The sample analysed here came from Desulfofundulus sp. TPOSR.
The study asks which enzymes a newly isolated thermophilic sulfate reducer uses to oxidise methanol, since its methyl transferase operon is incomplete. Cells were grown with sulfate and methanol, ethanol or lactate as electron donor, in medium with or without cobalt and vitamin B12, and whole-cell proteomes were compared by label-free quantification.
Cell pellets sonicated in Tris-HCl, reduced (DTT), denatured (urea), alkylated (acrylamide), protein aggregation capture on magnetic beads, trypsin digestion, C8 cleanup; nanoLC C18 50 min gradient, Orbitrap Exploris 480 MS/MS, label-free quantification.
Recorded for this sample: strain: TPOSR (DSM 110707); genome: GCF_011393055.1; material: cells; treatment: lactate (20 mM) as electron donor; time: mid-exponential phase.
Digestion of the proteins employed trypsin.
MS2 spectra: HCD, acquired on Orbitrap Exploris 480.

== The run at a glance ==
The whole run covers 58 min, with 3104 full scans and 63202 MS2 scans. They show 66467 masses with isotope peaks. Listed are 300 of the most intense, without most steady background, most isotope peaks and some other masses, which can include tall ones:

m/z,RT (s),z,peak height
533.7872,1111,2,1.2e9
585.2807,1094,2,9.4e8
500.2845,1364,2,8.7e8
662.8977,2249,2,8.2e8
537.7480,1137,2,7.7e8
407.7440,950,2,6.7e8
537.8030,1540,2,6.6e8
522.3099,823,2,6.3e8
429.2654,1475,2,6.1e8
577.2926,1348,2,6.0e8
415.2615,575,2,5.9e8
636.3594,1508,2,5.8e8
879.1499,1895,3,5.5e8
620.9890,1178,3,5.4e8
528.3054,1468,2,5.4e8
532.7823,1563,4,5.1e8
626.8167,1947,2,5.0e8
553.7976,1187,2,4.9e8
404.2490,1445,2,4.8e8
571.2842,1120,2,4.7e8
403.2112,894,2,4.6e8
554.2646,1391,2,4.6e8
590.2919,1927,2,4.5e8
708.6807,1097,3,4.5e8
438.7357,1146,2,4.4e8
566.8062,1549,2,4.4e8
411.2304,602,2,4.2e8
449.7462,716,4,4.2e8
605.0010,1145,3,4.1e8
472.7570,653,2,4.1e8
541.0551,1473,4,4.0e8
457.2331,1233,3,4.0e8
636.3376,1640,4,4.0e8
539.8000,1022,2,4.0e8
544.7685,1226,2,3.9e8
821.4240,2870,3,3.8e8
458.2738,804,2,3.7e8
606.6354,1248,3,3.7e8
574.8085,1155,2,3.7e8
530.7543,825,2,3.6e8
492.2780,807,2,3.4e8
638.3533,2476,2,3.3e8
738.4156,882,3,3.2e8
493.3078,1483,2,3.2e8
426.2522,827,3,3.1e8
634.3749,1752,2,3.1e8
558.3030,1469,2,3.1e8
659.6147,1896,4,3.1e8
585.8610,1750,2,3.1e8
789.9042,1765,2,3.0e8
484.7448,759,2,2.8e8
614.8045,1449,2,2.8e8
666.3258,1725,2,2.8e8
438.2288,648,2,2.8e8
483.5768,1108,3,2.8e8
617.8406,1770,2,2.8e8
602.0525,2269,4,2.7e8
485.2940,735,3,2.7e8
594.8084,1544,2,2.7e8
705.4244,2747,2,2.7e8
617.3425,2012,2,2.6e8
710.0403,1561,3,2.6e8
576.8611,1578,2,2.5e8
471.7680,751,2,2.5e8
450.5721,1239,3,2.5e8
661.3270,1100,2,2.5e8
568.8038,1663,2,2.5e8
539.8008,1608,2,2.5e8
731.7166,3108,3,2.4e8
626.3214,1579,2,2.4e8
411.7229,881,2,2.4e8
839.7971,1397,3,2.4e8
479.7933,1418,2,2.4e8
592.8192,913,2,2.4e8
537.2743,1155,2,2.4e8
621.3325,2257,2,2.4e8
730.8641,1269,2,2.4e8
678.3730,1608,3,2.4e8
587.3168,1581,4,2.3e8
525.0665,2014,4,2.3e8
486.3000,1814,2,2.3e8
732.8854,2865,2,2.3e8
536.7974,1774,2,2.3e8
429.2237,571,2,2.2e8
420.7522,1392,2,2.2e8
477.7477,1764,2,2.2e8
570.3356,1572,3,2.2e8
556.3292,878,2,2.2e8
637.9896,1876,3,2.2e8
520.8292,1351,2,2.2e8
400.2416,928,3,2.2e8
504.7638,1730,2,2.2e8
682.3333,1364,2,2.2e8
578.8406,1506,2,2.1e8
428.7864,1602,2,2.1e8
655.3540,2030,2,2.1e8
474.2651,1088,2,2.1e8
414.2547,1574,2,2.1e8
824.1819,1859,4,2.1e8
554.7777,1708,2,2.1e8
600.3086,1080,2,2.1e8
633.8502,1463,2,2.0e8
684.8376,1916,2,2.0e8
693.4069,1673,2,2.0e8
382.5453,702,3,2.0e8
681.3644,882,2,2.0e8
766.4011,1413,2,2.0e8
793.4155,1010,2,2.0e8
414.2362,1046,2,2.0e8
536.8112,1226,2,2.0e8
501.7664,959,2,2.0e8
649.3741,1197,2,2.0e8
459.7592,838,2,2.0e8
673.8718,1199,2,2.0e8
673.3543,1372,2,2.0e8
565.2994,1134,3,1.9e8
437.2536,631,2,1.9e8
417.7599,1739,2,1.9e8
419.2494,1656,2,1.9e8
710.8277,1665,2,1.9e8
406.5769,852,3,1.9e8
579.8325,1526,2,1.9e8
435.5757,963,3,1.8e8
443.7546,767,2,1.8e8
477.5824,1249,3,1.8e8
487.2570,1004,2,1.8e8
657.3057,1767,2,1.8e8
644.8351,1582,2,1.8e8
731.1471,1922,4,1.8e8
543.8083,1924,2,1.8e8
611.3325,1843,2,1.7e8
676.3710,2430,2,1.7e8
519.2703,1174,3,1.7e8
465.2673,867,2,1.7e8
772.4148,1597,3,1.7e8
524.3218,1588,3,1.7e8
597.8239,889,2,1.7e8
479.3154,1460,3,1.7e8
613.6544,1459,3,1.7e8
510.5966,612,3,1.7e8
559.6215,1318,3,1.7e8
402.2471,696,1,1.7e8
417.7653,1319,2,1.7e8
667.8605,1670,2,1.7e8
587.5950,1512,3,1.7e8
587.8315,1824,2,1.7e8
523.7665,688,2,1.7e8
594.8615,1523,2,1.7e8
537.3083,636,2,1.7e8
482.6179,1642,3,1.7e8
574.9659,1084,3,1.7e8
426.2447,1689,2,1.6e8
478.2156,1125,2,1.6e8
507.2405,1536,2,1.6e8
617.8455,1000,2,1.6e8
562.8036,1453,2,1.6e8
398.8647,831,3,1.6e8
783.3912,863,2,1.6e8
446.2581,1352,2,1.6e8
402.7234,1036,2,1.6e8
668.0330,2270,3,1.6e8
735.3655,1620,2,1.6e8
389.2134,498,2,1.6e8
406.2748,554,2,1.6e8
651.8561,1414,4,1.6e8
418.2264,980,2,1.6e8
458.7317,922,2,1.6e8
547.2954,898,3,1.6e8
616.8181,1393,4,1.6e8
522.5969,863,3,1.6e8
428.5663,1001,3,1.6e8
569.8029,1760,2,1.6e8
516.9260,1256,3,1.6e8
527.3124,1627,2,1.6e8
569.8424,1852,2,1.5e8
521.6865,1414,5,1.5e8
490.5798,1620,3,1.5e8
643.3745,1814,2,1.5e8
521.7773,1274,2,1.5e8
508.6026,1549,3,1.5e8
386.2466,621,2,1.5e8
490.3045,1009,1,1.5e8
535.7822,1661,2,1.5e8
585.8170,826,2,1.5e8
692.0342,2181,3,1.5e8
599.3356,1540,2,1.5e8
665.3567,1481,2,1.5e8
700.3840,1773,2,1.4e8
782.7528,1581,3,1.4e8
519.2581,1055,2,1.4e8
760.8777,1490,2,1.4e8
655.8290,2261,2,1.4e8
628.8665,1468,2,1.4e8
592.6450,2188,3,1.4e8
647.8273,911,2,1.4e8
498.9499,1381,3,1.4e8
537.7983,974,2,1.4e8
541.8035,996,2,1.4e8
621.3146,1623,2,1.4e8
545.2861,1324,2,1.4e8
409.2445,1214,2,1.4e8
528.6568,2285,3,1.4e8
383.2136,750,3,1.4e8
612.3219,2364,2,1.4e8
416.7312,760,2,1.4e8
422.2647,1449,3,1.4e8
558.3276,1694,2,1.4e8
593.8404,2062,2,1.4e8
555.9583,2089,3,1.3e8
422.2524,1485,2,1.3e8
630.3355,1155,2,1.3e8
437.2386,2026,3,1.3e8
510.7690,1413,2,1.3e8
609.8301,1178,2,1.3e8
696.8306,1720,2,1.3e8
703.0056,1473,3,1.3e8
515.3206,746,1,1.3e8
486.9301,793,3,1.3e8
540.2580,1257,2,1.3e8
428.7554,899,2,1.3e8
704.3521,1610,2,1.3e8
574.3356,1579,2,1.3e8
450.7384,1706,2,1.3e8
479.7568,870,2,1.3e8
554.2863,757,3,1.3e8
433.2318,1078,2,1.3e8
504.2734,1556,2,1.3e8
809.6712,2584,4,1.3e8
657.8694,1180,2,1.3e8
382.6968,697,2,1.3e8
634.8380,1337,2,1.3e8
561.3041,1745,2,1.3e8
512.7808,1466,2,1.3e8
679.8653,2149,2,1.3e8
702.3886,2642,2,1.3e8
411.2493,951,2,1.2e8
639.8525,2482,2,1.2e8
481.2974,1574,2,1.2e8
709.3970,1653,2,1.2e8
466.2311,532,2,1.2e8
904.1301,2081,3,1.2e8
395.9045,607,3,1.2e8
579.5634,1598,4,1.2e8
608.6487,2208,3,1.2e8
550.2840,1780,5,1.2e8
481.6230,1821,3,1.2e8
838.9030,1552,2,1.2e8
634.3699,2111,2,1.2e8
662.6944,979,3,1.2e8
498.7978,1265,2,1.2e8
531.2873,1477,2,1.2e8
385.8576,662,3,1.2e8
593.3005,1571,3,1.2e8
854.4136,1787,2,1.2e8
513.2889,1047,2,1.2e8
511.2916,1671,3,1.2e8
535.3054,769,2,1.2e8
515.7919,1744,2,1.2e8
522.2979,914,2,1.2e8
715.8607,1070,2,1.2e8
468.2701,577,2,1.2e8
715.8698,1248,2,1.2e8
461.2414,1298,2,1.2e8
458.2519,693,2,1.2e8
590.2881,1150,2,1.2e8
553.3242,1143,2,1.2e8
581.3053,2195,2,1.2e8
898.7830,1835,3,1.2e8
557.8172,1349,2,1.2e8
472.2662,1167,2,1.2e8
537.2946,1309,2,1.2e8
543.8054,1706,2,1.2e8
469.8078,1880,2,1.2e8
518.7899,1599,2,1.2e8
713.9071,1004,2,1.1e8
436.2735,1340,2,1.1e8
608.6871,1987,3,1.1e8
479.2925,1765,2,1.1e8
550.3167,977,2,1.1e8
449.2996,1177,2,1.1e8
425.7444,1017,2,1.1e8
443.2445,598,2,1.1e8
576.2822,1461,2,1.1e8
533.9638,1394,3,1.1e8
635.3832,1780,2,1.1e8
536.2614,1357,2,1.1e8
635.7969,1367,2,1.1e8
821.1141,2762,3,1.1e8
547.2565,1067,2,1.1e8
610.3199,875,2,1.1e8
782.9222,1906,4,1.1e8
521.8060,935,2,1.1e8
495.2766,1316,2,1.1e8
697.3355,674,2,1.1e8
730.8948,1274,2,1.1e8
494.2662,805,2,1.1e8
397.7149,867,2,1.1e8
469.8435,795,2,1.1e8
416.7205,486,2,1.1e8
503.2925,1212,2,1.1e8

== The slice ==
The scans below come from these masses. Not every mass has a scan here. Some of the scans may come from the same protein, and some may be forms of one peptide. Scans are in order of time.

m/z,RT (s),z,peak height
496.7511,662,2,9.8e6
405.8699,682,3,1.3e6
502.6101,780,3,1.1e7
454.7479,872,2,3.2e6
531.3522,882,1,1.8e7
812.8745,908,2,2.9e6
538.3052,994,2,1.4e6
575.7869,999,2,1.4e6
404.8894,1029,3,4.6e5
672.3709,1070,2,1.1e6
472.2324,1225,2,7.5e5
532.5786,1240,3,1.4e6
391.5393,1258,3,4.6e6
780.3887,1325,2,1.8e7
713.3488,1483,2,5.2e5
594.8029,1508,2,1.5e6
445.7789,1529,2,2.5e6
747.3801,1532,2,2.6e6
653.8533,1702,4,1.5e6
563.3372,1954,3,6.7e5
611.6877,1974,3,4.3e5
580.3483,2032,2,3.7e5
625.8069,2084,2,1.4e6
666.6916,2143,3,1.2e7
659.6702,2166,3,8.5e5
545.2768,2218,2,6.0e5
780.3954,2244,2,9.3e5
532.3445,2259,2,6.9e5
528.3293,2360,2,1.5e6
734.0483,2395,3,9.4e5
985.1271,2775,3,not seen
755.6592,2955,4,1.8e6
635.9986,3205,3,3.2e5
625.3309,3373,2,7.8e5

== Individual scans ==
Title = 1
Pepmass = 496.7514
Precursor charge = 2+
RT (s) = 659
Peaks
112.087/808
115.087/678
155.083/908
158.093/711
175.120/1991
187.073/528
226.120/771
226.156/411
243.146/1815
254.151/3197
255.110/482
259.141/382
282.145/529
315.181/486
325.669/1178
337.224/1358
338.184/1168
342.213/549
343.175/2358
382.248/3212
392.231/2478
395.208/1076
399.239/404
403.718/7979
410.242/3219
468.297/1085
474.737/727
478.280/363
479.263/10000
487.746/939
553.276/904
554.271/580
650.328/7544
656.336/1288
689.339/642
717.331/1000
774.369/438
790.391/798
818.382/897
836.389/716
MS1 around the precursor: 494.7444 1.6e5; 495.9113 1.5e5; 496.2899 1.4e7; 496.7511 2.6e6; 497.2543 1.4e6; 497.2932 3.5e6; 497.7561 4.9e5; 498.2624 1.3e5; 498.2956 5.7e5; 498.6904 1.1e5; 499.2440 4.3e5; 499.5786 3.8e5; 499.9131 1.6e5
Best candidate: ADRPGGYTR
Probability: 99%
Also possible: -
Protein: Large ribosomal subunit protein bL17 (rplQ, A0A1M6GAK4, Desulfofundulus thermosubterraneus)
Fragment ions:
175.120: y1
553.276: y5
650.328: y6
325.669: y6 2+
403.718: y7 2+
187.073: b2
343.175: b3
554.271: b6
717.331: b7
818.382: b8
158.093: y1-NH3
259.141: y2-NH3
395.208: y7-NH3 2+
315.181: a3
689.339: a7
790.391: a8
487.746: precursor-H2O 2+
155.083: internal-PG
112.087: immonium R-NH3

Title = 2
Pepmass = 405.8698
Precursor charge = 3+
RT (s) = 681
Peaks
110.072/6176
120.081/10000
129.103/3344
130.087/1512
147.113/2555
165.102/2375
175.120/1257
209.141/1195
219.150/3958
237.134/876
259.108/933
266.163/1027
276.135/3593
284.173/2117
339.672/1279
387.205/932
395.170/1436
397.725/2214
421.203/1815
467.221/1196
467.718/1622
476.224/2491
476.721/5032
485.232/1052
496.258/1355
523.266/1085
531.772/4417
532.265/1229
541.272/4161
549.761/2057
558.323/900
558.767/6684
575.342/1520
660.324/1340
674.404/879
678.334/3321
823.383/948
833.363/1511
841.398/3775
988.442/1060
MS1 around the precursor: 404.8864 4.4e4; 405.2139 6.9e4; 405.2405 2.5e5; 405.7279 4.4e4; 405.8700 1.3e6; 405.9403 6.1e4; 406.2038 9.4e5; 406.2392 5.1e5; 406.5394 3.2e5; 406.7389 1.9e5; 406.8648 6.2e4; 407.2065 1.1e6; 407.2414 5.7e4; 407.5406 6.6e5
Best candidate: VFQYHGAEHK
Probability: 99%
Also possible: -
Protein: DUF1385 domain-containing protein (GFC01_12740, A0A6N7IUI3, Desulfofundulus thermobenzoicus)
Fragment ions:
147.113: y1
284.173: y2
541.272: y5
678.334: y6
339.672: y6 2+
841.398: y7
421.203: y7 2+
485.232: y8 2+
558.767: y9 2+
129.103: y1-H2O
130.087: y1-NH3
266.163: y2-H2O
467.221: y4-NH3
523.266: y5-H2O
660.324: y6-H2O
823.383: y7-H2O
476.224: y8-H2O 2+
476.721: y8-NH3 2+
549.761: y9-H2O 2+
219.150: a2
276.135: internal-FQ
395.170: internal-HGAE
110.072: immonium H
120.081: immonium F

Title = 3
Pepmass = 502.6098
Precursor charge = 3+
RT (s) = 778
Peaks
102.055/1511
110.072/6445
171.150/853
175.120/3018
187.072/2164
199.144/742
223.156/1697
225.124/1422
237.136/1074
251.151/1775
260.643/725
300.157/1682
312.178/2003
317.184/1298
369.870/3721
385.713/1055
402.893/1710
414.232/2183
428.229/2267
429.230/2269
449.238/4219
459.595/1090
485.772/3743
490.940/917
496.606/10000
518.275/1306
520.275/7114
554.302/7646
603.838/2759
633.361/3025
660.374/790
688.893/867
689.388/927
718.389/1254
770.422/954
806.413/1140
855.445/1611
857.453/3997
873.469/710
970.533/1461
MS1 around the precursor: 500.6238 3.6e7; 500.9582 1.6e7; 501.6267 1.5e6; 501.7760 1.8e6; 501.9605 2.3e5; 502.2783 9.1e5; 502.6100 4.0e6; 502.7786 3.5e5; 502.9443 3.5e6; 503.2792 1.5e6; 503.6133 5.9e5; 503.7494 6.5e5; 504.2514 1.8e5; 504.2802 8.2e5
Best candidate: EGLVHISHLAHHR
Probability: 99%
Also possible: -
Protein: Polyribonucleotide nucleotidyltransferase (pnp, A0A1M6B5I4, Desulfofundulus thermosubterraneus)
Fragment ions:
175.120: y1
312.178: y2
449.238: y3
225.124: y3 2+
520.275: y4
260.643: y4 2+
633.361: y5
317.184: y5 2+
770.422: y6
385.713: y6 2+
857.453: y7
429.230: y7 2+
970.533: y8
485.772: y8 2+
554.302: y9 2+
603.838: y10 2+
402.893: y10 3+
660.374: y11 2+
688.893: y12 2+
459.595: y12 3+
187.072: b2
300.157: b3
873.469: b8
518.275: b5-H2O
718.389: b7-H2O
855.445: b8-H2O
428.229: b8-H2O 2+
102.055: a1
496.606: precursor-H2O 3+
223.156: internal-HI-CO
237.136: internal-VH
251.151: internal-HI
110.072: immonium H
689.388: y12 2+ 13C

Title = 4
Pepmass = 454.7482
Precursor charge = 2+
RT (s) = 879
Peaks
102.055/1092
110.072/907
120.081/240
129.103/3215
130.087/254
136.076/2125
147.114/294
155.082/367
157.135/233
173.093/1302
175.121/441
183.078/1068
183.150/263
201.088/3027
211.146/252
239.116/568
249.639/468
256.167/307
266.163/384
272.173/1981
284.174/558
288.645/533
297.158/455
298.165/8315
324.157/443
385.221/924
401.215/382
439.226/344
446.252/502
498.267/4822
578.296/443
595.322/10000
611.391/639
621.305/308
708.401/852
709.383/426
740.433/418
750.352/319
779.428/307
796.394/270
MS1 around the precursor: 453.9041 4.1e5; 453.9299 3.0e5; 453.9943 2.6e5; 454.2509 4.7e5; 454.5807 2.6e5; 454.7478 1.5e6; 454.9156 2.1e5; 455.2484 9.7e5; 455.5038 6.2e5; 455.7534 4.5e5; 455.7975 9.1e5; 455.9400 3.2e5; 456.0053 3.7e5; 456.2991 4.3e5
Best candidate: EALPPEPR
Probability: 99%
Also possible: -
Protein: Polyribonucleotide nucleotidyltransferase (pnp, A0A1M6B5I4, Desulfofundulus thermosubterraneus)
Fragment ions:
175.121: y1
272.173: y2
401.215: y3
498.267: y4
249.639: y4 2+
595.322: y5
298.165: y5 2+
708.401: y6
201.088: b2
578.296: y5-NH3
183.078: b2-H2O
102.055: a1
173.093: a2
183.150: internal-LP-CO
211.146: internal-LP
324.157: internal-PPE

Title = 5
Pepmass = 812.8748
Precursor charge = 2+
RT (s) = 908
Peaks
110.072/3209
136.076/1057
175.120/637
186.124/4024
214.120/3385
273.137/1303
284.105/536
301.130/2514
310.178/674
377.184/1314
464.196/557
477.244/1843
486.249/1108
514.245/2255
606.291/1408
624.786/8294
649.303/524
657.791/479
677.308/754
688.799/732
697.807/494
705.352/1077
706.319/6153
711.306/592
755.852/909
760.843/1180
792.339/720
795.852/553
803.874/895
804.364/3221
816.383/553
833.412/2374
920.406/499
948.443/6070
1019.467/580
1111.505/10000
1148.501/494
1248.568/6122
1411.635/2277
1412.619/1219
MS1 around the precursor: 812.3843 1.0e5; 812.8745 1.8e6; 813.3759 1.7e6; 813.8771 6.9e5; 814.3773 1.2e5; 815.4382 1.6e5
Best candidate: NVYHYDQVESTNR
Probability: 99%
Also possible: -
Protein: Bifunctional ligase/repressor BirA (birA, A0A1M6JX15, Desulfofundulus thermosubterraneus)
Fragment ions:
175.120: y1
477.244: y4
606.291: y5
705.352: y6
833.412: y7
948.443: y8
1111.505: y9
1248.568: y10
624.786: y10 2+
1411.635: y11
706.319: y11 2+
755.852: y12 2+
214.120: b2
377.184: b3
514.245: b4
677.308: b5
792.339: b6
920.406: b7
1019.467: b8
1148.501: b9
816.383: y7-NH3
697.807: y11-NH3 2+
186.124: a2
486.249: a4
803.874: precursor-H2O 2+
804.364: precursor-NH3 2+
273.137: internal-YH-CO
301.130: internal-YH
464.196: internal-YHY
110.072: immonium H
136.076: immonium Y

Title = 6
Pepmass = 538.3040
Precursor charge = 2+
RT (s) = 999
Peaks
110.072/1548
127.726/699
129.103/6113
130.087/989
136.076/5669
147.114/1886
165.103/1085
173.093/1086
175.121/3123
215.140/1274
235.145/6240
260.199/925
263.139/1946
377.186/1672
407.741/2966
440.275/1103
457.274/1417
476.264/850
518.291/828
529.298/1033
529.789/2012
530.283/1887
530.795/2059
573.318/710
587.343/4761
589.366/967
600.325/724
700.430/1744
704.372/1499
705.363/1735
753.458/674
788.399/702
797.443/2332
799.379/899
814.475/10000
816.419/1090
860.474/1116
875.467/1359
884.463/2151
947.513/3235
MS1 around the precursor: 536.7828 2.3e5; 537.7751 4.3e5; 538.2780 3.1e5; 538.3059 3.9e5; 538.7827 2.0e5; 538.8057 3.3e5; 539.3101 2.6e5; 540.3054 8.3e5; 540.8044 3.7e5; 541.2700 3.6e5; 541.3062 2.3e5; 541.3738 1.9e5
Best candidate: KSGVDISEIK
Probability: 99%
Also possible: -
Protein: Glutamyl-tRNA reductase (hemA, A0A1M6L6Y1, Desulfofundulus thermosubterraneus)
Fragment ions:
147.114: y1
260.199: y2
476.264: y4
589.366: y5
704.372: y6
860.474: y8
947.513: y9
600.325: b6
816.419: b8
129.103: y1-H2O
130.087: y1-NH3
799.379: b8-NH3
529.298: precursor-H2O 2+
529.789: precursor-NH3 2+

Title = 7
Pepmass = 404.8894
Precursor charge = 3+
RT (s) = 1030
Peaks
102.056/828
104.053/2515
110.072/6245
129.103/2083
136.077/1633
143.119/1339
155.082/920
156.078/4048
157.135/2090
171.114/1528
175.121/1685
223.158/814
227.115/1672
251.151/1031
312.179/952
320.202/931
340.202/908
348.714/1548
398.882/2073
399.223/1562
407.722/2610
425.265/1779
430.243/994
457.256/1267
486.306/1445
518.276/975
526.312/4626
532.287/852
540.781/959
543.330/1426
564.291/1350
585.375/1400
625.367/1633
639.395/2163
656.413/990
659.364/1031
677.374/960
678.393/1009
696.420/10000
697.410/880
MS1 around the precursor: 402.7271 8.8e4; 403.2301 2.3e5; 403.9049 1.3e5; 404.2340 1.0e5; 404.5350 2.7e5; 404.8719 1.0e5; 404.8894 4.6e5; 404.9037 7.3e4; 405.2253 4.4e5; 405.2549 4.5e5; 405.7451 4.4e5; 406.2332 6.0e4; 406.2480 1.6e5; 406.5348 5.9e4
Relative to scan 3, the neutral mass is about 293.16 Da lighter. Moved by the same mass: scan 3's y3 to 156.078 (y1 here), y4 to 227.115 (y2 here), y5 to 340.202 (y3 here), y7 to 564.291 (y5 here), y8 to 677.374 (y6 here).
Best candidate: EGLVHISHLAH
Probability: 99%
Also possible: -
Protein: Polyribonucleotide nucleotidyltransferase (pnp, A0A1M6B5I4, Desulfofundulus thermosubterraneus)
Fragment ions:
156.078: y1
227.115: y2
340.202: y3
564.291: y5
677.374: y6
407.722: y7 2+
457.256: y8 2+
399.223: b4
659.364: y6-H2O
518.276: b5-H2O
102.056: a1
398.882: precursor-H2O 3+
110.072: immonium H

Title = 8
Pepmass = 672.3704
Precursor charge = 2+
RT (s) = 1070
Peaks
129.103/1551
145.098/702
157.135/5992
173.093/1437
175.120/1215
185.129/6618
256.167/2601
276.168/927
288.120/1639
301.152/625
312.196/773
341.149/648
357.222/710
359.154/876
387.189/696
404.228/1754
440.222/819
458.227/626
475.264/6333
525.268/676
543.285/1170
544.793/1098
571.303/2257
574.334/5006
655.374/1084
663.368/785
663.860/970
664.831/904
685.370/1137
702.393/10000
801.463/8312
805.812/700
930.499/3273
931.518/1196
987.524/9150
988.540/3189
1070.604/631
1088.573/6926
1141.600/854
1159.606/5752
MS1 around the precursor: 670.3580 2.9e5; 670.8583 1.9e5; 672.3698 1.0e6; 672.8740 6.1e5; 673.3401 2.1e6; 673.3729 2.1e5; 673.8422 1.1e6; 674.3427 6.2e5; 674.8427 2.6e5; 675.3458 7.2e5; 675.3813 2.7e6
Best candidate: ALATGEVQVAQTR
Probability: 99%
Also possible: -
Protein: histidine kinase (GFC01_14815, A0A6N7IWH0, Desulfofundulus thermobenzoicus)
Fragment ions:
175.120: y1
276.168: y2
404.228: y3
475.264: y4
574.334: y5
702.393: y6
801.463: y7
930.499: y8
987.524: y9
1088.573: y10
544.793: y10 2+
1159.606: y11
185.129: b2
256.167: b3
543.285: b6
685.370: y6-NH3
1141.600: y11-H2O
571.303: y11-H2O 2+
525.268: b6-H2O
157.135: a2
663.368: precursor-H2O 2+
663.860: precursor-NH3 2+
145.098: internal-AT-CO
173.093: internal-AT
288.120: internal-TGE
301.152: internal-AQT
387.189: internal-TGEV

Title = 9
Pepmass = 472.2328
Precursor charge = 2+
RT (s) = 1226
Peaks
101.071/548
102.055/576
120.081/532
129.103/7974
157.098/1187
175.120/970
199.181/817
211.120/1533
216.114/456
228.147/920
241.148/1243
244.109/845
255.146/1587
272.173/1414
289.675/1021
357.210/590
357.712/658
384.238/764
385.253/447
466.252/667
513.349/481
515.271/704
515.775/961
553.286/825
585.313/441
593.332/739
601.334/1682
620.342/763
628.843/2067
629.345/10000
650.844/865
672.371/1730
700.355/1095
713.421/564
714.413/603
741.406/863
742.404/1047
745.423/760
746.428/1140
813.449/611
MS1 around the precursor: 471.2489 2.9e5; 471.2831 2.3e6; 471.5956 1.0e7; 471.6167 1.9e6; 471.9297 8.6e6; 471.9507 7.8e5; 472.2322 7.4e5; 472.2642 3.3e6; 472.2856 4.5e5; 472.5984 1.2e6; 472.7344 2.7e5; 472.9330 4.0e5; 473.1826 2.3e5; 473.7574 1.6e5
Best candidate: GWFSPHGR
Probability: 75%
Also possible: none of these 25%
Protein: Bifunctional ligase/repressor BirA (birA, A0A1M6JX15, Desulfofundulus thermosubterraneus), if the peptide is right
Fragment ions:
175.120: y1
466.252: y4
553.286: y5
700.355: y6
244.109: b2
216.114: a2
120.081: immonium F

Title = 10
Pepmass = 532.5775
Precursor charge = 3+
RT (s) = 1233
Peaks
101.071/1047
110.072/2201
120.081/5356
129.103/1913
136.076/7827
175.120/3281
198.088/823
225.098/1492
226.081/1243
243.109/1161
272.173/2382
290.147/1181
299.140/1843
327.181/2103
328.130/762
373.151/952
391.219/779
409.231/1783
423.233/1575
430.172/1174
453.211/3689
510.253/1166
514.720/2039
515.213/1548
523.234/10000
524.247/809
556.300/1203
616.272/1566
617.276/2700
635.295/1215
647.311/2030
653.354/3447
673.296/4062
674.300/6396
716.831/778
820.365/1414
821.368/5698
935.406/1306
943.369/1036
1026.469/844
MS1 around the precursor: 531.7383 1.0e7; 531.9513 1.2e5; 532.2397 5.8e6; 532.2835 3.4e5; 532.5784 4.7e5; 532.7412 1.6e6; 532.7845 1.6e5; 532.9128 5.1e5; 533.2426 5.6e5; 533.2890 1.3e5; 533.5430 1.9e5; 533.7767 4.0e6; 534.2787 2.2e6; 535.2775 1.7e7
Best candidate: YYDKEEDPFHPR
Probability: 99%
Also possible: -
Protein: Heterodisulfide reductase (GFC01_12475, A0A6N7ISK2, Desulfofundulus thermobenzoicus)
Fragment ions:
175.120: y1
272.173: y2
409.231: y3
556.300: y4
653.354: y5
327.181: y5 2+
1026.469: y8
635.295: y10 2+
716.831: y11 2+
943.369: b7
391.219: y3-H2O
299.140: a2
110.072: immonium H
120.081: immonium F
136.076: immonium Y

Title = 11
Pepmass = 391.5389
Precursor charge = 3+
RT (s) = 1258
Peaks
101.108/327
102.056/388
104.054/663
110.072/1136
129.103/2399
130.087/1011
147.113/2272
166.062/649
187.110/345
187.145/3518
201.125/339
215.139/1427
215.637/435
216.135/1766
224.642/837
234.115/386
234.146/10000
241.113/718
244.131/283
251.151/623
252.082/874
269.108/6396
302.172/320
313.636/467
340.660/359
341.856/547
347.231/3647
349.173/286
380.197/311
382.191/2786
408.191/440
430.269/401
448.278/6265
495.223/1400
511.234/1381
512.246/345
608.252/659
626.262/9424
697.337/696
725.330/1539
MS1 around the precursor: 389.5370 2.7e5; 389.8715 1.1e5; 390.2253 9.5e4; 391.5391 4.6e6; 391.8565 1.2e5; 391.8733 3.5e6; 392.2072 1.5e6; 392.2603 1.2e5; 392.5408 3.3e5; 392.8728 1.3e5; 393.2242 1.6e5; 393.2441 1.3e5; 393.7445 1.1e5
Best candidate: MHLEDVTISK
Probability: 99%
Also possible: -
Protein: Thiamine thiazole synthase (thi4, A0A1M6K7G9, Desulfofundulus thermosubterraneus)
Fragment ions:
147.113: y1
234.146: y2
347.231: y3
448.278: y4
224.642: y4 2+
302.172: y8 3+
269.108: b2
382.191: b3
511.234: b4
626.262: b5
313.636: b5 2+
725.330: b6
129.103: y1-H2O
130.087: y1-NH3
216.135: y2-H2O
430.269: y4-H2O
215.637: y4-H2O 2+
608.252: b5-H2O
241.113: a2
697.337: a6
187.145: internal-TI-CO
201.125: internal-VT
215.139: internal-TI
251.151: internal-HL
380.197: internal-HLE
495.223: internal-HLED
101.108: immonium K
102.056: immonium E
104.054: immonium M
110.072: immonium H

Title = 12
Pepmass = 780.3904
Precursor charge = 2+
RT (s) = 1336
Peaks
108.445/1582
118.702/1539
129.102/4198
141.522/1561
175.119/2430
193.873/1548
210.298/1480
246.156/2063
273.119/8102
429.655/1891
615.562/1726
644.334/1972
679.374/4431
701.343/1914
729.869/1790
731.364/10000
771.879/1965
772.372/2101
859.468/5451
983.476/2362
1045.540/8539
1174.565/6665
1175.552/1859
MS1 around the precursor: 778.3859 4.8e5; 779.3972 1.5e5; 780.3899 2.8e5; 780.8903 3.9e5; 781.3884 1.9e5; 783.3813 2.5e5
Best candidate: TGNLEGEKPMWAAR
Probability: 99%
Also possible: -
Protein: Thiamine thiazole synthase (thi4, A0A1M6K7G9, Desulfofundulus thermosubterraneus)
Fragment ions:
175.119: y1
246.156: y2
731.364: y6
859.468: y7
1045.540: y9
1174.565: y10
644.334: y11 2+
701.343: y12 2+
729.869: y13 2+
273.119: b3
771.879: precursor-NH3 2+

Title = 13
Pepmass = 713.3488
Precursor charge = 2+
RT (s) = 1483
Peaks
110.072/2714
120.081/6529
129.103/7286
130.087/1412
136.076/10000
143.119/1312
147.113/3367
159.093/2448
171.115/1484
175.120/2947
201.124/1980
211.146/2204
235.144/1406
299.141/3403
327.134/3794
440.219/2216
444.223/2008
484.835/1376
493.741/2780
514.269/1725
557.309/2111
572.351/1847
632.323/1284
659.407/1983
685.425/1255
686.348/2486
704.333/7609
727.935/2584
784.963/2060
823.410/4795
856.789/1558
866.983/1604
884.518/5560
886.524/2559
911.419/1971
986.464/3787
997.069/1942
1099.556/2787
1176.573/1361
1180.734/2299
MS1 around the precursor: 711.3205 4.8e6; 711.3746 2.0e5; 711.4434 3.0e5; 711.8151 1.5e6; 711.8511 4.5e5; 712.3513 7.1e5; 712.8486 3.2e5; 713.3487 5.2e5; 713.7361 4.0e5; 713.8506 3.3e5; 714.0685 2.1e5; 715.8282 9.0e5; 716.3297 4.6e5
Best candidate: YYLYHELGPDR
Probability: 99%
Also possible: -
Protein: Heterodisulfide reductase (GFC01_12475, A0A6N7ISK2, Desulfofundulus thermobenzoicus)
Fragment ions:
175.120: y1
444.223: y4
557.309: y5
686.348: y6
823.410: y7
986.464: y8
493.741: y8 2+
1099.556: y9
327.134: b2
440.219: b3
299.141: a2
704.333: precursor-H2O 2+
143.119: internal-LG-CO
171.115: internal-LG
110.072: immonium H
136.076: immonium Y

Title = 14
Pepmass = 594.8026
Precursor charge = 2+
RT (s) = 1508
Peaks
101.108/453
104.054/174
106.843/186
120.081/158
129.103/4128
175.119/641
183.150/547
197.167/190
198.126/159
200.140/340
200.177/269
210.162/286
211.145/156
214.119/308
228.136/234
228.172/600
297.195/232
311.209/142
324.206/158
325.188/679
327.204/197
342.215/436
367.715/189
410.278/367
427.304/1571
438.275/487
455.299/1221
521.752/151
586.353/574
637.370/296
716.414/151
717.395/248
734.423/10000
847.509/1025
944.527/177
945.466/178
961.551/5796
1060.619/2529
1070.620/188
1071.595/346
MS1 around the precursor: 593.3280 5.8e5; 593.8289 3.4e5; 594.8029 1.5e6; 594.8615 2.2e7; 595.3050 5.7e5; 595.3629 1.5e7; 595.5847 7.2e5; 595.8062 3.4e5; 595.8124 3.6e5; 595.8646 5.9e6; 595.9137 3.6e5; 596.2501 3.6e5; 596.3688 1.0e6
Best candidate: M[Oxidation]HLEDVTISK
Probability: 60%
Also possible: none of these 40%
Protein: Thiamine thiazole synthase (thi4, A0A1M6K7G9, Desulfofundulus thermosubterraneus), if the peptide is right
Fragment ions:
521.752: b9 2+
129.103: y1-H2O
101.108: immonium K
104.054: immonium M
Likely co-fragmented peptide: KVNIPSYLVR [z=2] - y1 175.119, b2 228.172, b3 342.215, b4 455.299, y5 637.370, y6 734.423, y7 847.509, y8 961.551, y9 1060.619

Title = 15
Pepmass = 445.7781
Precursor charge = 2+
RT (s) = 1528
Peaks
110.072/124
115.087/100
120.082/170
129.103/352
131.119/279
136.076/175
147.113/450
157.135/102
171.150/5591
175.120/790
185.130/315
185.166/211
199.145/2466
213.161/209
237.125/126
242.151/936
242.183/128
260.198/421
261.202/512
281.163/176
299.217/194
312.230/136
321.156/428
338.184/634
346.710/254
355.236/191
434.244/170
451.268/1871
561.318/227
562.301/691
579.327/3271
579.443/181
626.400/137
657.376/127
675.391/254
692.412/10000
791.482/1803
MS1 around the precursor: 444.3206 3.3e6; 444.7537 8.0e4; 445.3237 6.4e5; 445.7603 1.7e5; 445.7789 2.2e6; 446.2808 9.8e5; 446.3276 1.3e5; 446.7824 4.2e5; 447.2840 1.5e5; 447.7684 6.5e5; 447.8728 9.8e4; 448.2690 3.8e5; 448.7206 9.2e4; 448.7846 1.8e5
Best candidate: VVLFERK
Probability: 95%
Also possible: -
Protein: Thiamine thiazole synthase (thi4, A0A1M6K7G9, Desulfofundulus thermosubterraneus)
Fragment ions:
147.113: y1
579.327: y4
692.412: y5
346.710: y5 2+
791.482: y6
199.145: b2
312.230: b3
129.103: y1-H2O
561.318: y4-H2O
562.301: y4-NH3
281.163: y4-H2O 2+
675.391: y5-NH3
171.150: a2
185.166: internal-VL-CO
213.161: internal-VL
120.082: immonium F

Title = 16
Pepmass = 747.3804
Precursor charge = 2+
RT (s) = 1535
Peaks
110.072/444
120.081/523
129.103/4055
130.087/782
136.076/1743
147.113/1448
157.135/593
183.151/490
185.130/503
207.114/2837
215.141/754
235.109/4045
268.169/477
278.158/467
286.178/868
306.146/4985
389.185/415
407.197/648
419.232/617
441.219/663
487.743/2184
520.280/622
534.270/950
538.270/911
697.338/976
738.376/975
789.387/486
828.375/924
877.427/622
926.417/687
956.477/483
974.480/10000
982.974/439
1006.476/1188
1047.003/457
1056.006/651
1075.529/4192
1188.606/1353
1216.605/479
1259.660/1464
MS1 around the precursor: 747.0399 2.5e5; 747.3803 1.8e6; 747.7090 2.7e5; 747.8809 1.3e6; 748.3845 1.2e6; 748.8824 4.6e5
Best candidate: AYALTPEGHLYMK
Probability: 99%
Also possible: -
Protein: Glutamyl-tRNA reductase (hemA, A0A1M6L6Y1, Desulfofundulus thermosubterraneus)
Fragment ions:
147.113: y1
278.158: y2
441.219: y3
877.427: y7
974.480: y8
487.743: y8 2+
1075.529: y9
538.270: y9 2+
1188.606: y10
1259.660: y11
235.109: b2
306.146: b3
419.232: b4
520.280: b5
1216.605: b11
129.103: y1-H2O
130.087: y1-NH3
956.477: y8-H2O
207.114: a2
738.376: precursor-H2O 2+
157.135: internal-AL-CO
185.130: internal-AL
215.141: internal-LT
268.169: internal-ALT-H2O
286.178: internal-ALT
534.270: internal-PEGHL
697.338: internal-PEGHLY
110.072: immonium H
136.076: immonium Y

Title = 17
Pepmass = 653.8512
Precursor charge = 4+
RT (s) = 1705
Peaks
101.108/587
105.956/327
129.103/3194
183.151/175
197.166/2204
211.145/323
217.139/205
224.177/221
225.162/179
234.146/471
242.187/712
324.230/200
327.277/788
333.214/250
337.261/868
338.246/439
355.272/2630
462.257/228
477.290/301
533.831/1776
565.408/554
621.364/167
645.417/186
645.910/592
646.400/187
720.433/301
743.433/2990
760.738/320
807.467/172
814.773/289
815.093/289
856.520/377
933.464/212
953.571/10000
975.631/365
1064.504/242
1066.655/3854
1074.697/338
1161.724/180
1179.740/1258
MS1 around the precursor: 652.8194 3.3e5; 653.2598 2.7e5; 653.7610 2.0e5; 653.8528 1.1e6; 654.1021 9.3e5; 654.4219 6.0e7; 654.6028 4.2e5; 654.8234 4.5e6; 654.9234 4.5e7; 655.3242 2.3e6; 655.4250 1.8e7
Best candidate: unidentified
A peptide near this m/z would explain some peaks: KILPIPAIEVSK [z=2] - y2 234.146, b2 242.187, y3 333.214, b3 355.272, y4 462.257, b5 565.408, y7 743.433, y8 856.520, y9 953.571, y10 1066.655, b10 1074.697, b11 1161.724, y11 1179.740

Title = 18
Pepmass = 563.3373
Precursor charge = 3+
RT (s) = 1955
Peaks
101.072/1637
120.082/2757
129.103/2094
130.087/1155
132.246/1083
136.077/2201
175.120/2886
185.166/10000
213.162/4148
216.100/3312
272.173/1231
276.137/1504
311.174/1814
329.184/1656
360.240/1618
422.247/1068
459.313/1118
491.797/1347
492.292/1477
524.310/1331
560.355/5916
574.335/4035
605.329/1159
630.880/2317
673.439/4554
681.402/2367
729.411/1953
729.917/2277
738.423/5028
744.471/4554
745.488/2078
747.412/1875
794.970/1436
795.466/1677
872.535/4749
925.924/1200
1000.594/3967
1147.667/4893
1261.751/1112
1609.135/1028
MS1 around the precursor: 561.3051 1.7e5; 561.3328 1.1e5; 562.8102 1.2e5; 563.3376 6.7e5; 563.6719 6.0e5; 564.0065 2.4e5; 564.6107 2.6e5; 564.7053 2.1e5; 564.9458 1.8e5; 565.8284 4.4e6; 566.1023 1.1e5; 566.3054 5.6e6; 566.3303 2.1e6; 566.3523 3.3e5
Best candidate: VLNTLFQQAITVGKR
Probability: 99%
Also possible: -
Protein: Glutamyl-tRNA reductase (hemA, A0A1M6L6Y1, Desulfofundulus thermosubterraneus)
Fragment ions:
175.120: y1
360.240: y3
459.313: y4
560.355: y5
673.439: y6
744.471: y7
872.535: y8
1000.594: y9
1147.667: y10
574.335: y10 2+
630.880: y11 2+
681.402: y12 2+
738.423: y13 2+
794.970: y14 2+
213.162: b2
491.797: y9-H2O 2+
492.292: y9-NH3 2+
729.411: y13-H2O 2+
729.917: y13-NH3 2+
524.310: b5-NH3
185.166: a2
216.100: internal-NT
276.137: internal-FQ
311.174: internal-LNT-H2O
329.184: internal-LNT
101.072: immonium Q
120.082: immonium F
795.466: y14 2+ 13C

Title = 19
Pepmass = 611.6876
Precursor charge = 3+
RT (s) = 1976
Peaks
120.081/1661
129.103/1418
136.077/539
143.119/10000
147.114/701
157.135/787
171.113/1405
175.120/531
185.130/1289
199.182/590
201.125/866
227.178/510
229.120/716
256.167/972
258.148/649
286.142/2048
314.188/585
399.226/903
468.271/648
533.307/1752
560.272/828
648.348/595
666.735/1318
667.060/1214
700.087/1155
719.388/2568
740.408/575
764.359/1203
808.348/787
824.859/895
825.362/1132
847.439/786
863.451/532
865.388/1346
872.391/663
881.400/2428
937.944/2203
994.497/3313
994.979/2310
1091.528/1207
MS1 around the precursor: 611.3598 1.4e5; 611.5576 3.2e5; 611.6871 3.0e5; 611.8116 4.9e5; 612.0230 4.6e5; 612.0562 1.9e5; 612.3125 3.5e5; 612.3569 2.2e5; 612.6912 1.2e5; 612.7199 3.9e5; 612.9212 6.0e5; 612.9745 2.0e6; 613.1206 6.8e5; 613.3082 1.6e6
Best candidate: LAAVAITNGQEILAHVGR
Probability: 60%
Also possible: none of these 40%
Protein: histidine kinase (GFC01_14815, A0A6N7IWH0, Desulfofundulus thermobenzoicus), if the peptide is right
Fragment ions:
175.120: y1
468.271: y4
185.130: b2
256.167: b3
314.188: y3-NH3
157.135: a2

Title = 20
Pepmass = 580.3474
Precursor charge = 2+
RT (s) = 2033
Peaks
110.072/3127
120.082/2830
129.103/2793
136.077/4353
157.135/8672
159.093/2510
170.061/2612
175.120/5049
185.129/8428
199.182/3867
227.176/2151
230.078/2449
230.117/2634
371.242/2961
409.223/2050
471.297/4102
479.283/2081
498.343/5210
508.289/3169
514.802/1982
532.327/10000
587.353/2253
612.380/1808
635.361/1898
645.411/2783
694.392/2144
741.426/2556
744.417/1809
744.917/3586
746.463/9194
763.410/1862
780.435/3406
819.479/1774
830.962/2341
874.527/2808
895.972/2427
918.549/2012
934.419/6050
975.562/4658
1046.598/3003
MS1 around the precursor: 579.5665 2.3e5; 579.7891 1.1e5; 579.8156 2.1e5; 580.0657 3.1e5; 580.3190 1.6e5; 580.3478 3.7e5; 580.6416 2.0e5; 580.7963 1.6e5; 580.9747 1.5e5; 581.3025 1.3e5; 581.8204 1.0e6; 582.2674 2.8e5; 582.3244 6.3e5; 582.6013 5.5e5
Best candidate: IATQTLPFLR
Probability: 99%
Also possible: -
Protein: a variant or close relative of histidine kinase (GFC01_14815, A0A6N7IWH0, Desulfofundulus thermobenzoicus)
Fragment ions:
175.120: y1
532.327: y4
645.411: y5
746.463: y6
874.527: y7
975.562: y8
1046.598: y9
185.129: b2
479.283: y8-H2O 2+
514.802: y9-H2O 2+
157.135: a2
471.297: internal-LPFL
120.082: immonium F

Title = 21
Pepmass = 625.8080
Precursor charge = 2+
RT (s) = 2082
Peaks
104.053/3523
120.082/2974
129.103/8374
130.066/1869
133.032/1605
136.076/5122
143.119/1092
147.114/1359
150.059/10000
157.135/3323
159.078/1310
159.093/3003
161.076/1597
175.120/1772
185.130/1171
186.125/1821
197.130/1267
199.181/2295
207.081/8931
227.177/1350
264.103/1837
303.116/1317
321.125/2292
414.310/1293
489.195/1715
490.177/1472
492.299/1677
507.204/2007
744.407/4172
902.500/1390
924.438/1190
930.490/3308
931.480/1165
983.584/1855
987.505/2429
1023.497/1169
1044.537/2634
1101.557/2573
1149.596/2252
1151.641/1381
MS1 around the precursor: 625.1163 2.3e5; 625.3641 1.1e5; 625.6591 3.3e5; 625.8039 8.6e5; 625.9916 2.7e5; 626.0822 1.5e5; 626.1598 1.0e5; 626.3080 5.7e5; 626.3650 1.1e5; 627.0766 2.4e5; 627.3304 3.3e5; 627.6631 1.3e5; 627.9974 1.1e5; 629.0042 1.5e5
Best candidate: KLSIGGGMWGGGM
Probability: 90%
Also possible: -
Protein: Thiamine thiazole synthase (thi4, A0A1M6K7G9, Desulfofundulus thermosubterraneus)
Fragment ions:
150.059: y1
207.081: y2
264.103: y3
321.125: y4
507.204: y5
744.407: b8
930.490: b9
987.505: b10
1044.537: b11
1101.557: b12
303.116: y4-H2O
902.500: a9
104.053: immonium M
159.093: immonium W

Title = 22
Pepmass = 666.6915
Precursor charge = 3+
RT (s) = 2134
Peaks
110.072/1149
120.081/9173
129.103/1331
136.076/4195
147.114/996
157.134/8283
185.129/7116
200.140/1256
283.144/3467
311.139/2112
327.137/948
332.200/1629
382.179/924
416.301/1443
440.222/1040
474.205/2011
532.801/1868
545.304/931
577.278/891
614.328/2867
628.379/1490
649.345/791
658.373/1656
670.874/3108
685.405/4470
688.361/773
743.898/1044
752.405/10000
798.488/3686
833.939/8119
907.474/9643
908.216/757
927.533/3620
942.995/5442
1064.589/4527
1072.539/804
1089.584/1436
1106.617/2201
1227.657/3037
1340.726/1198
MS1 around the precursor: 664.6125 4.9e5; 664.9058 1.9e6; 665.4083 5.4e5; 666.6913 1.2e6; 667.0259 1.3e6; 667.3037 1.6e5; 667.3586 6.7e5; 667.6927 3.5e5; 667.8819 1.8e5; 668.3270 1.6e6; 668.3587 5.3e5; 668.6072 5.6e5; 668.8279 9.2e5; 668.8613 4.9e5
Best candidate: LAFYYLYHELGPDRIK
Probability: 99%
Also possible: -
Protein: Heterodisulfide reductase (GFC01_12475, A0A6N7ISK2, Desulfofundulus thermobenzoicus)
Fragment ions:
147.114: y1
416.301: y3
628.379: y5
685.405: y6
798.488: y7
927.533: y8
1064.589: y9
532.801: y9 2+
1227.657: y10
614.328: y10 2+
670.874: y11 2+
752.405: y12 2+
833.939: y13 2+
907.474: y14 2+
942.995: y15 2+
185.129: b2
332.200: b3
129.103: y1-H2O
200.140: y3-NH3 2+
743.898: y12-NH3 2+
157.134: a2
283.144: internal-FY-CO
311.139: internal-FY
327.137: internal-YY
382.179: internal-AFY
440.222: internal-YYL
474.205: internal-FYY
577.278: internal-YLYH
110.072: immonium H
120.081: immonium F
136.076: immonium Y

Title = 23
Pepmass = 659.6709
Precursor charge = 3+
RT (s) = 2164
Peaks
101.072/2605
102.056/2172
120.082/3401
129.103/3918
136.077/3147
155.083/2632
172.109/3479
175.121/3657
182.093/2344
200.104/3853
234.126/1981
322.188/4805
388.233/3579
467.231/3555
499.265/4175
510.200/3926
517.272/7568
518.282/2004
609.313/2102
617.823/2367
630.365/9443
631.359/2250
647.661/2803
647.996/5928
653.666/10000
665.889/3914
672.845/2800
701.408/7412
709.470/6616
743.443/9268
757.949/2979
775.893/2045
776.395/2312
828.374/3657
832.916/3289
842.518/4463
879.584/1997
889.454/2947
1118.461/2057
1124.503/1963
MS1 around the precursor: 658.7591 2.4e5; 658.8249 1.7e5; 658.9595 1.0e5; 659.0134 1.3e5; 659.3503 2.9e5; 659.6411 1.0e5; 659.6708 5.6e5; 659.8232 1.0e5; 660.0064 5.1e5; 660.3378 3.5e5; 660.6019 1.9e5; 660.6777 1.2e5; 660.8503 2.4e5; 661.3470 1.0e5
Best candidate: not identified

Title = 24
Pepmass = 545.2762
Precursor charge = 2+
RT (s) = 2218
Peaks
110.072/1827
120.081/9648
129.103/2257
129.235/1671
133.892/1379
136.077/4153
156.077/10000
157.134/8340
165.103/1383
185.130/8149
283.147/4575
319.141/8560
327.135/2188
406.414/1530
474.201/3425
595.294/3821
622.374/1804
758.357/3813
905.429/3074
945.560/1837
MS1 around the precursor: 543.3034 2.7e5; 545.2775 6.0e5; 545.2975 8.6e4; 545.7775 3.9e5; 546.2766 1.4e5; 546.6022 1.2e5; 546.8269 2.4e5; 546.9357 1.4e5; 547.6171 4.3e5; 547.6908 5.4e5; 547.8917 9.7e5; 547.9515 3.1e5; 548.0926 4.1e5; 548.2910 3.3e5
Compared with scan 22, this peptide measures about 908.51 Da lighter. Recurring here: scan 22's b2. Shifted by that mass: that scan's y9 to 156.077 (y1 here), y10 to 319.141 (y2 here).
Best candidate: LAFYYLYH
Probability: 99%
Also possible: -
Protein: Heterodisulfide reductase (GFC01_12475, A0A6N7ISK2, Desulfofundulus thermobenzoicus)
Fragment ions:
156.077: y1
319.141: y2
595.294: y4
758.357: y5
905.429: y6
185.130: b2
157.134: a2
327.135: internal-YY
110.072: immonium H
120.081: immonium F
136.077: immonium Y

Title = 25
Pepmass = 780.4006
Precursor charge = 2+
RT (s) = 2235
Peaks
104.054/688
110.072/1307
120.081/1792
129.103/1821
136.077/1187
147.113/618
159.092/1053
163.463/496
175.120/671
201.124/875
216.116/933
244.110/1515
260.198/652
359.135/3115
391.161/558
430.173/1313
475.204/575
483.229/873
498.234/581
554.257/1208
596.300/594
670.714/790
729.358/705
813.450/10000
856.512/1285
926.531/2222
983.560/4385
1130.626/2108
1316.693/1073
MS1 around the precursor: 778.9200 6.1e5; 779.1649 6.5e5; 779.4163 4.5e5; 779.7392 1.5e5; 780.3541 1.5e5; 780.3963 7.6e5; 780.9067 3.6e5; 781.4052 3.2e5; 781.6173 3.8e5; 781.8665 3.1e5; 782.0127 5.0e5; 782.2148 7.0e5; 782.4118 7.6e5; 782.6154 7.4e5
Best candidate: none found

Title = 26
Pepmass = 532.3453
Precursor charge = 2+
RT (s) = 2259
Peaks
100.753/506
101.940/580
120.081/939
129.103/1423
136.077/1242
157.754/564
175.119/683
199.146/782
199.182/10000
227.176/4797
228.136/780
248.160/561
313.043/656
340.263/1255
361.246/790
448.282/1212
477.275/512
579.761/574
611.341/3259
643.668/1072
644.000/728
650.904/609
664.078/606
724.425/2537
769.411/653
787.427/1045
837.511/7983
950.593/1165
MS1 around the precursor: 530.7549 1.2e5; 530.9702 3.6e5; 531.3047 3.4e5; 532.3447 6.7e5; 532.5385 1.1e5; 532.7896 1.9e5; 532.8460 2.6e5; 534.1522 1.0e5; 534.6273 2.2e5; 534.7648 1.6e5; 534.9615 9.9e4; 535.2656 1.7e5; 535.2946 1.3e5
Best candidate: LILLYSLTK
Probability: 99%
Also possible: -
Protein: threonine-phosphate decarboxylase (SAMN02745219_00364, A0A1M6BB02, Desulfofundulus thermosubterraneus)
Fragment ions:
248.160: y2
361.246: y3
448.282: y4
611.341: y5
724.425: y6
837.511: y7
950.593: y8
227.176: b2
340.263: b3
129.103: y1-H2O
199.182: a2
477.275: internal-LLYS
136.077: immonium Y

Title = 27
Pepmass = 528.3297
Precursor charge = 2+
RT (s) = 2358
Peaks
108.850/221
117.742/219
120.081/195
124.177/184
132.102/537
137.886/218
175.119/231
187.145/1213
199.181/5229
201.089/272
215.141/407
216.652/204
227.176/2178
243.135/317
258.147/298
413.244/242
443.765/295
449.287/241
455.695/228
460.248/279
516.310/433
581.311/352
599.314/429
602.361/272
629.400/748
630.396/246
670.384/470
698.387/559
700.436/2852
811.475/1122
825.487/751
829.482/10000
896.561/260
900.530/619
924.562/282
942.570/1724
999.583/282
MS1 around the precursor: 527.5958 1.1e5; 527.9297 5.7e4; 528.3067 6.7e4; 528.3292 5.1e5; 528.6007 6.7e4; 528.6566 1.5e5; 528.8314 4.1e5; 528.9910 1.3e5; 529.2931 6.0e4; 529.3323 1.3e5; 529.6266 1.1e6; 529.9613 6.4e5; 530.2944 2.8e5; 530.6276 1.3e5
Best candidate: LLEALREVL
Probability: 99%
Also possible: -
Protein: threonine-phosphate decarboxylase (SAMN02745219_00364, A0A1M6BB02, Desulfofundulus thermosubterraneus)
Fragment ions:
132.102: y1
516.310: y4
629.400: y5
700.436: y6
829.482: y7
942.570: y8
227.176: b2
825.487: b7
413.244: b7 2+
924.562: b8
811.475: y7-H2O
199.181: a2
896.561: a8
201.089: internal-EA
215.141: internal-LE-CO
243.135: internal-LE

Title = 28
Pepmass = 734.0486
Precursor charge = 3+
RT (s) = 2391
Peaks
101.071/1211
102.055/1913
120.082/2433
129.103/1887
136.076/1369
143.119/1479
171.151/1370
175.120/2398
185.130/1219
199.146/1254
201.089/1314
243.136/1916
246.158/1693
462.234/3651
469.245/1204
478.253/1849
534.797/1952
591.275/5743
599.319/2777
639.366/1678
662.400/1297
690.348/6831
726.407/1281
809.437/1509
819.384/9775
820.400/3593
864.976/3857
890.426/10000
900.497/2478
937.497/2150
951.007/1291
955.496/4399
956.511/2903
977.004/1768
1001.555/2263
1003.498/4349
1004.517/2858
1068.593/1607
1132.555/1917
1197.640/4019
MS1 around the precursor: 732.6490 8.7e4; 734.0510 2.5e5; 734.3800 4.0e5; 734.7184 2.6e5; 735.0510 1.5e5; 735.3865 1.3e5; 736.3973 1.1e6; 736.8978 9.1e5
Best candidate: GLAHLFSTQLELAEVESEAR
Probability: 99%
Also possible: -
Protein: histidine kinase (GFC01_14815, A0A6N7IWH0, Desulfofundulus thermobenzoicus)
Fragment ions:
175.120: y1
246.158: y2
462.234: y4
591.275: y5
690.348: y6
819.384: y7
890.426: y8
1003.498: y9
1132.555: y10
639.366: b6
726.407: b7
955.496: b9
478.253: b9 2+
1068.593: b10
534.797: b10 2+
1197.640: b11
599.319: b11 2+
809.437: b8-H2O
937.497: b9-H2O
469.245: b9-H2O 2+
1004.517: b19-H2O 2+
143.119: a2
185.130: internal-LA
201.089: internal-AE
243.136: internal-LE
101.071: immonium Q
102.055: immonium E
120.082: immonium F

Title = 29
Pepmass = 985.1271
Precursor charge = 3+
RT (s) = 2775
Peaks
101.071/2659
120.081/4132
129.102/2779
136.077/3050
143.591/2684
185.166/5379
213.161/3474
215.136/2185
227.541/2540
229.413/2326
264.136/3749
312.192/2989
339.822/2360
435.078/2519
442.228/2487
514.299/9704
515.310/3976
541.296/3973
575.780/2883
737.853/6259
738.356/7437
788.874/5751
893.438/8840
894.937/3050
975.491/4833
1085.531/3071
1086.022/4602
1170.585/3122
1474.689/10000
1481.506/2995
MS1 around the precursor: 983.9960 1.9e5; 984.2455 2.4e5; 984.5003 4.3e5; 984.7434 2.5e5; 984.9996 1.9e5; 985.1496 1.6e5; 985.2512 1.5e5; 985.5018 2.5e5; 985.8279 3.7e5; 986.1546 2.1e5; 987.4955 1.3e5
Best candidate: unknown

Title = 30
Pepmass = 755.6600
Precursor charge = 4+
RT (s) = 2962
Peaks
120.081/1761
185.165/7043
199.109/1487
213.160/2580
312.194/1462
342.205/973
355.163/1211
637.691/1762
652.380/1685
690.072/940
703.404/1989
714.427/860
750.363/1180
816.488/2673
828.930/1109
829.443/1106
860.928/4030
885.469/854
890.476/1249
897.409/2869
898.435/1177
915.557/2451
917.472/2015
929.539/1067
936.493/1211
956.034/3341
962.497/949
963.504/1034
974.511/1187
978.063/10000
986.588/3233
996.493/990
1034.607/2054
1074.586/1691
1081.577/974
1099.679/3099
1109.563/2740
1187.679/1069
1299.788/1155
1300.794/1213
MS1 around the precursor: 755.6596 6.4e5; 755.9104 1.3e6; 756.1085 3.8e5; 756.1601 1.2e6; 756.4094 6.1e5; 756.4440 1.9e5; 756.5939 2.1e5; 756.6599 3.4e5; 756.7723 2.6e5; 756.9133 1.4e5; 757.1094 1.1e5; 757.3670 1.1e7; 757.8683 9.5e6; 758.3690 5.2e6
Best candidate: no reliable match

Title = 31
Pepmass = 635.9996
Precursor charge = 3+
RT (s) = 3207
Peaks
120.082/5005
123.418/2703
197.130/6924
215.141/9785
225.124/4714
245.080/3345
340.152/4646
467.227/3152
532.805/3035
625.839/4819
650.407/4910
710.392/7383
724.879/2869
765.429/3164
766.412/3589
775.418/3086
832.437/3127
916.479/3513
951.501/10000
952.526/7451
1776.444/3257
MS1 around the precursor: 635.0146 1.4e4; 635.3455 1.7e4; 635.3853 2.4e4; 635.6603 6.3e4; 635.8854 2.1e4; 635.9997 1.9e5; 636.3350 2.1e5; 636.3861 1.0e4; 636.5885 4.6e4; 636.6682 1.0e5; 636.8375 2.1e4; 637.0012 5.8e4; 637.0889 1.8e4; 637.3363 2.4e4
Best candidate: ELDEGLNAIWDFLSRK
Probability: 90%
Also possible: -
Protein: Glutamyl-tRNA reductase (hemA, A0A1M6L6Y1, Desulfofundulus thermosubterraneus)
Fragment ions:
650.407: y5
765.429: y6
951.501: y7
532.805: y8 2+
710.392: y12 2+
832.437: y14 2+
766.412: y13-NH3 2+
225.124: b2-H2O
340.152: b3-H2O
215.141: a2
245.080: internal-DE
120.082: immonium F

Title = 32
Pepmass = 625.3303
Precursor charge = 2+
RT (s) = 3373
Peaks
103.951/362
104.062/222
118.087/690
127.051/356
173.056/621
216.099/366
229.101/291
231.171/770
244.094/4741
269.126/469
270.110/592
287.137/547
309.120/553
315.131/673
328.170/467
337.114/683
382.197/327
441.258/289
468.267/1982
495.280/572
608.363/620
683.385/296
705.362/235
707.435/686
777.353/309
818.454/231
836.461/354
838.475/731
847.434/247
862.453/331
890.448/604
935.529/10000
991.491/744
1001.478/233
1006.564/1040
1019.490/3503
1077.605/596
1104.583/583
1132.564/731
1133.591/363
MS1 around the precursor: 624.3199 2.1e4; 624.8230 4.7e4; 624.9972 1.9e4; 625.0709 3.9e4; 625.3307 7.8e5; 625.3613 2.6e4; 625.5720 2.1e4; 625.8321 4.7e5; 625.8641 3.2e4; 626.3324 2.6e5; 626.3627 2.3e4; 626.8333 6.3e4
Best candidate: GDAAPMVILELV plus a sodium ion in place of a proton (+21.982 Da), site not determined
Probability: 90%
Also possible: -
Protein: Large ribosomal subunit protein bL17 (rplQ, A0A1M6GAK4, Desulfofundulus thermosubterraneus)
Fragment ions:
118.087: y1
231.171: y2
382.197: y3
495.280: y4
608.363: y5
707.435: y6
838.475: y7
935.529: y8
1006.564: y9
1077.605: y10
173.056: b2
244.094: b3
315.131: b4
1019.490: b10
1132.564: b11
1001.478: b10-H2O
216.099: a3
287.137: a4
991.491: a10
1104.583: a11
229.101: internal-PM
328.170: internal-PMV
441.258: internal-PMVI
705.362: internal-PMVILE[Cation:Na]

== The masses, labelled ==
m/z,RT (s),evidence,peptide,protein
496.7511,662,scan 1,ADRPGGYTR,rplQ
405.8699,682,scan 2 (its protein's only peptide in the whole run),VFQYHGAEHK,DUF1385 domain-containing protein (A0A6N7IUI3) (rests on one peptide)
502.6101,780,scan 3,EGLVHISHLAHHR,pnp
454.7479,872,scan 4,EALPPEPR,pnp
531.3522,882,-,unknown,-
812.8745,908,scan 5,NVYHYDQVESTNR,birA
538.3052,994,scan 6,KSGVDISEIK,hemA
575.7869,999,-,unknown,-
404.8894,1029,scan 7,EGLVHISHLAH,pnp
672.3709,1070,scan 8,ALATGEVQVAQTR,histidine kinase (A0A6N7IWH0)
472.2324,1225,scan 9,GWFSPHGR (uncertain),"birA, if the peptide is right"
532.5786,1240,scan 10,YYDKEEDPFHPR,Heterodisulfide reductase (A0A6N7ISK2)
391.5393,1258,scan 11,MHLEDVTISK,thi4
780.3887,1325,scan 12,TGNLEGEKPMWAAR,thi4
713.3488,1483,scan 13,YYLYHELGPDR,Heterodisulfide reductase (A0A6N7ISK2)
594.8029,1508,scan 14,M[Oxidation]HLEDVTISK (uncertain),"thi4, if the peptide is right"
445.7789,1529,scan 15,VVLFERK,thi4
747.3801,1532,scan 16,AYALTPEGHLYMK,hemA
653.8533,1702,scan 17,unknown,-
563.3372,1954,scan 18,VLNTLFQQAITVGKR,hemA
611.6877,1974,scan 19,LAAVAITNGQEILAHVGR (uncertain),"histidine kinase (A0A6N7IWH0), if the peptide is right"
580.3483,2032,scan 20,IATQTLPFLR,a variant or close relative of histidine kinase (A0A6N7IWH0)
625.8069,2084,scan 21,KLSIGGGMWGGGM,thi4
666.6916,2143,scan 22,LAFYYLYHELGPDRIK,Heterodisulfide reductase (A0A6N7ISK2)
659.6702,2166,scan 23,unknown,-
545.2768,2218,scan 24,LAFYYLYH,Heterodisulfide reductase (A0A6N7ISK2)
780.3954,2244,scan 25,unknown,-
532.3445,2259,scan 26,LILLYSLTK,threonine-phosphate decarboxylase (A0A1M6BB02)
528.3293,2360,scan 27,LLEALREVL,threonine-phosphate decarboxylase (A0A1M6BB02)
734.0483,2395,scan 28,GLAHLFSTQLELAEVESEAR,histidine kinase (A0A6N7IWH0)
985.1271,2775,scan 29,unknown,-
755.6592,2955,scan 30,unknown,-
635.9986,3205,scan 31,ELDEGLNAIWDFLSRK,hemA
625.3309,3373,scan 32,GDAAPMVILELV with a sodium ion in place of a proton (+21.982 Da); the site is not settled,rplQ

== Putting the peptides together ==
- Scans 1 and 32: 2 peptides of Large ribosomal subunit protein bL17 (rplQ, A0A1M6GAK4, Desulfofundulus thermosubterraneus). These scans cover residues 84-92 and 101-112 of its 112 residues.
- Scans 3, 4 and 7: 3 peptides of Polyribonucleotide nucleotidyltransferase (pnp, A0A1M6B5I4, Desulfofundulus thermosubterraneus). These scans cover residues 663-675 and 708-715 of its 731 residues.
- Scans 6, 16, 18 and 31: 4 peptides of Glutamyl-tRNA reductase (hemA, A0A1M6L6Y1, Desulfofundulus thermosubterraneus). These scans cover residues 61-85, 137-151 and 399-411 of its 441 residues.
- Scans 8, 20 and 28: 3 peptides of histidine kinase (GFC01_14815, A0A6N7IWH0, Desulfofundulus thermobenzoicus) or of its close relatives. Scan 19 may belong here too.
- Scans 10, 13, 22 and 24: 4 peptides of Heterodisulfide reductase (GFC01_12475, A0A6N7ISK2, Desulfofundulus thermobenzoicus). These scans cover residues 121-136 and 163-174 of its 296 residues.
- Scans 11, 12, 15 and 21: 4 peptides of Thiamine thiazole synthase (thi4, A0A1M6K7G9, Desulfofundulus thermosubterraneus). These scans cover residues 1-10, 51-69 and 190-203 of its 257 residues. Scan 14 may belong here too.
- Scans 26 and 27: 2 peptides of threonine-phosphate decarboxylase (SAMN02745219_00364, A0A1M6BB02, Desulfofundulus thermosubterraneus). These scans cover residues 219-227 and 362-370 of its 370 residues.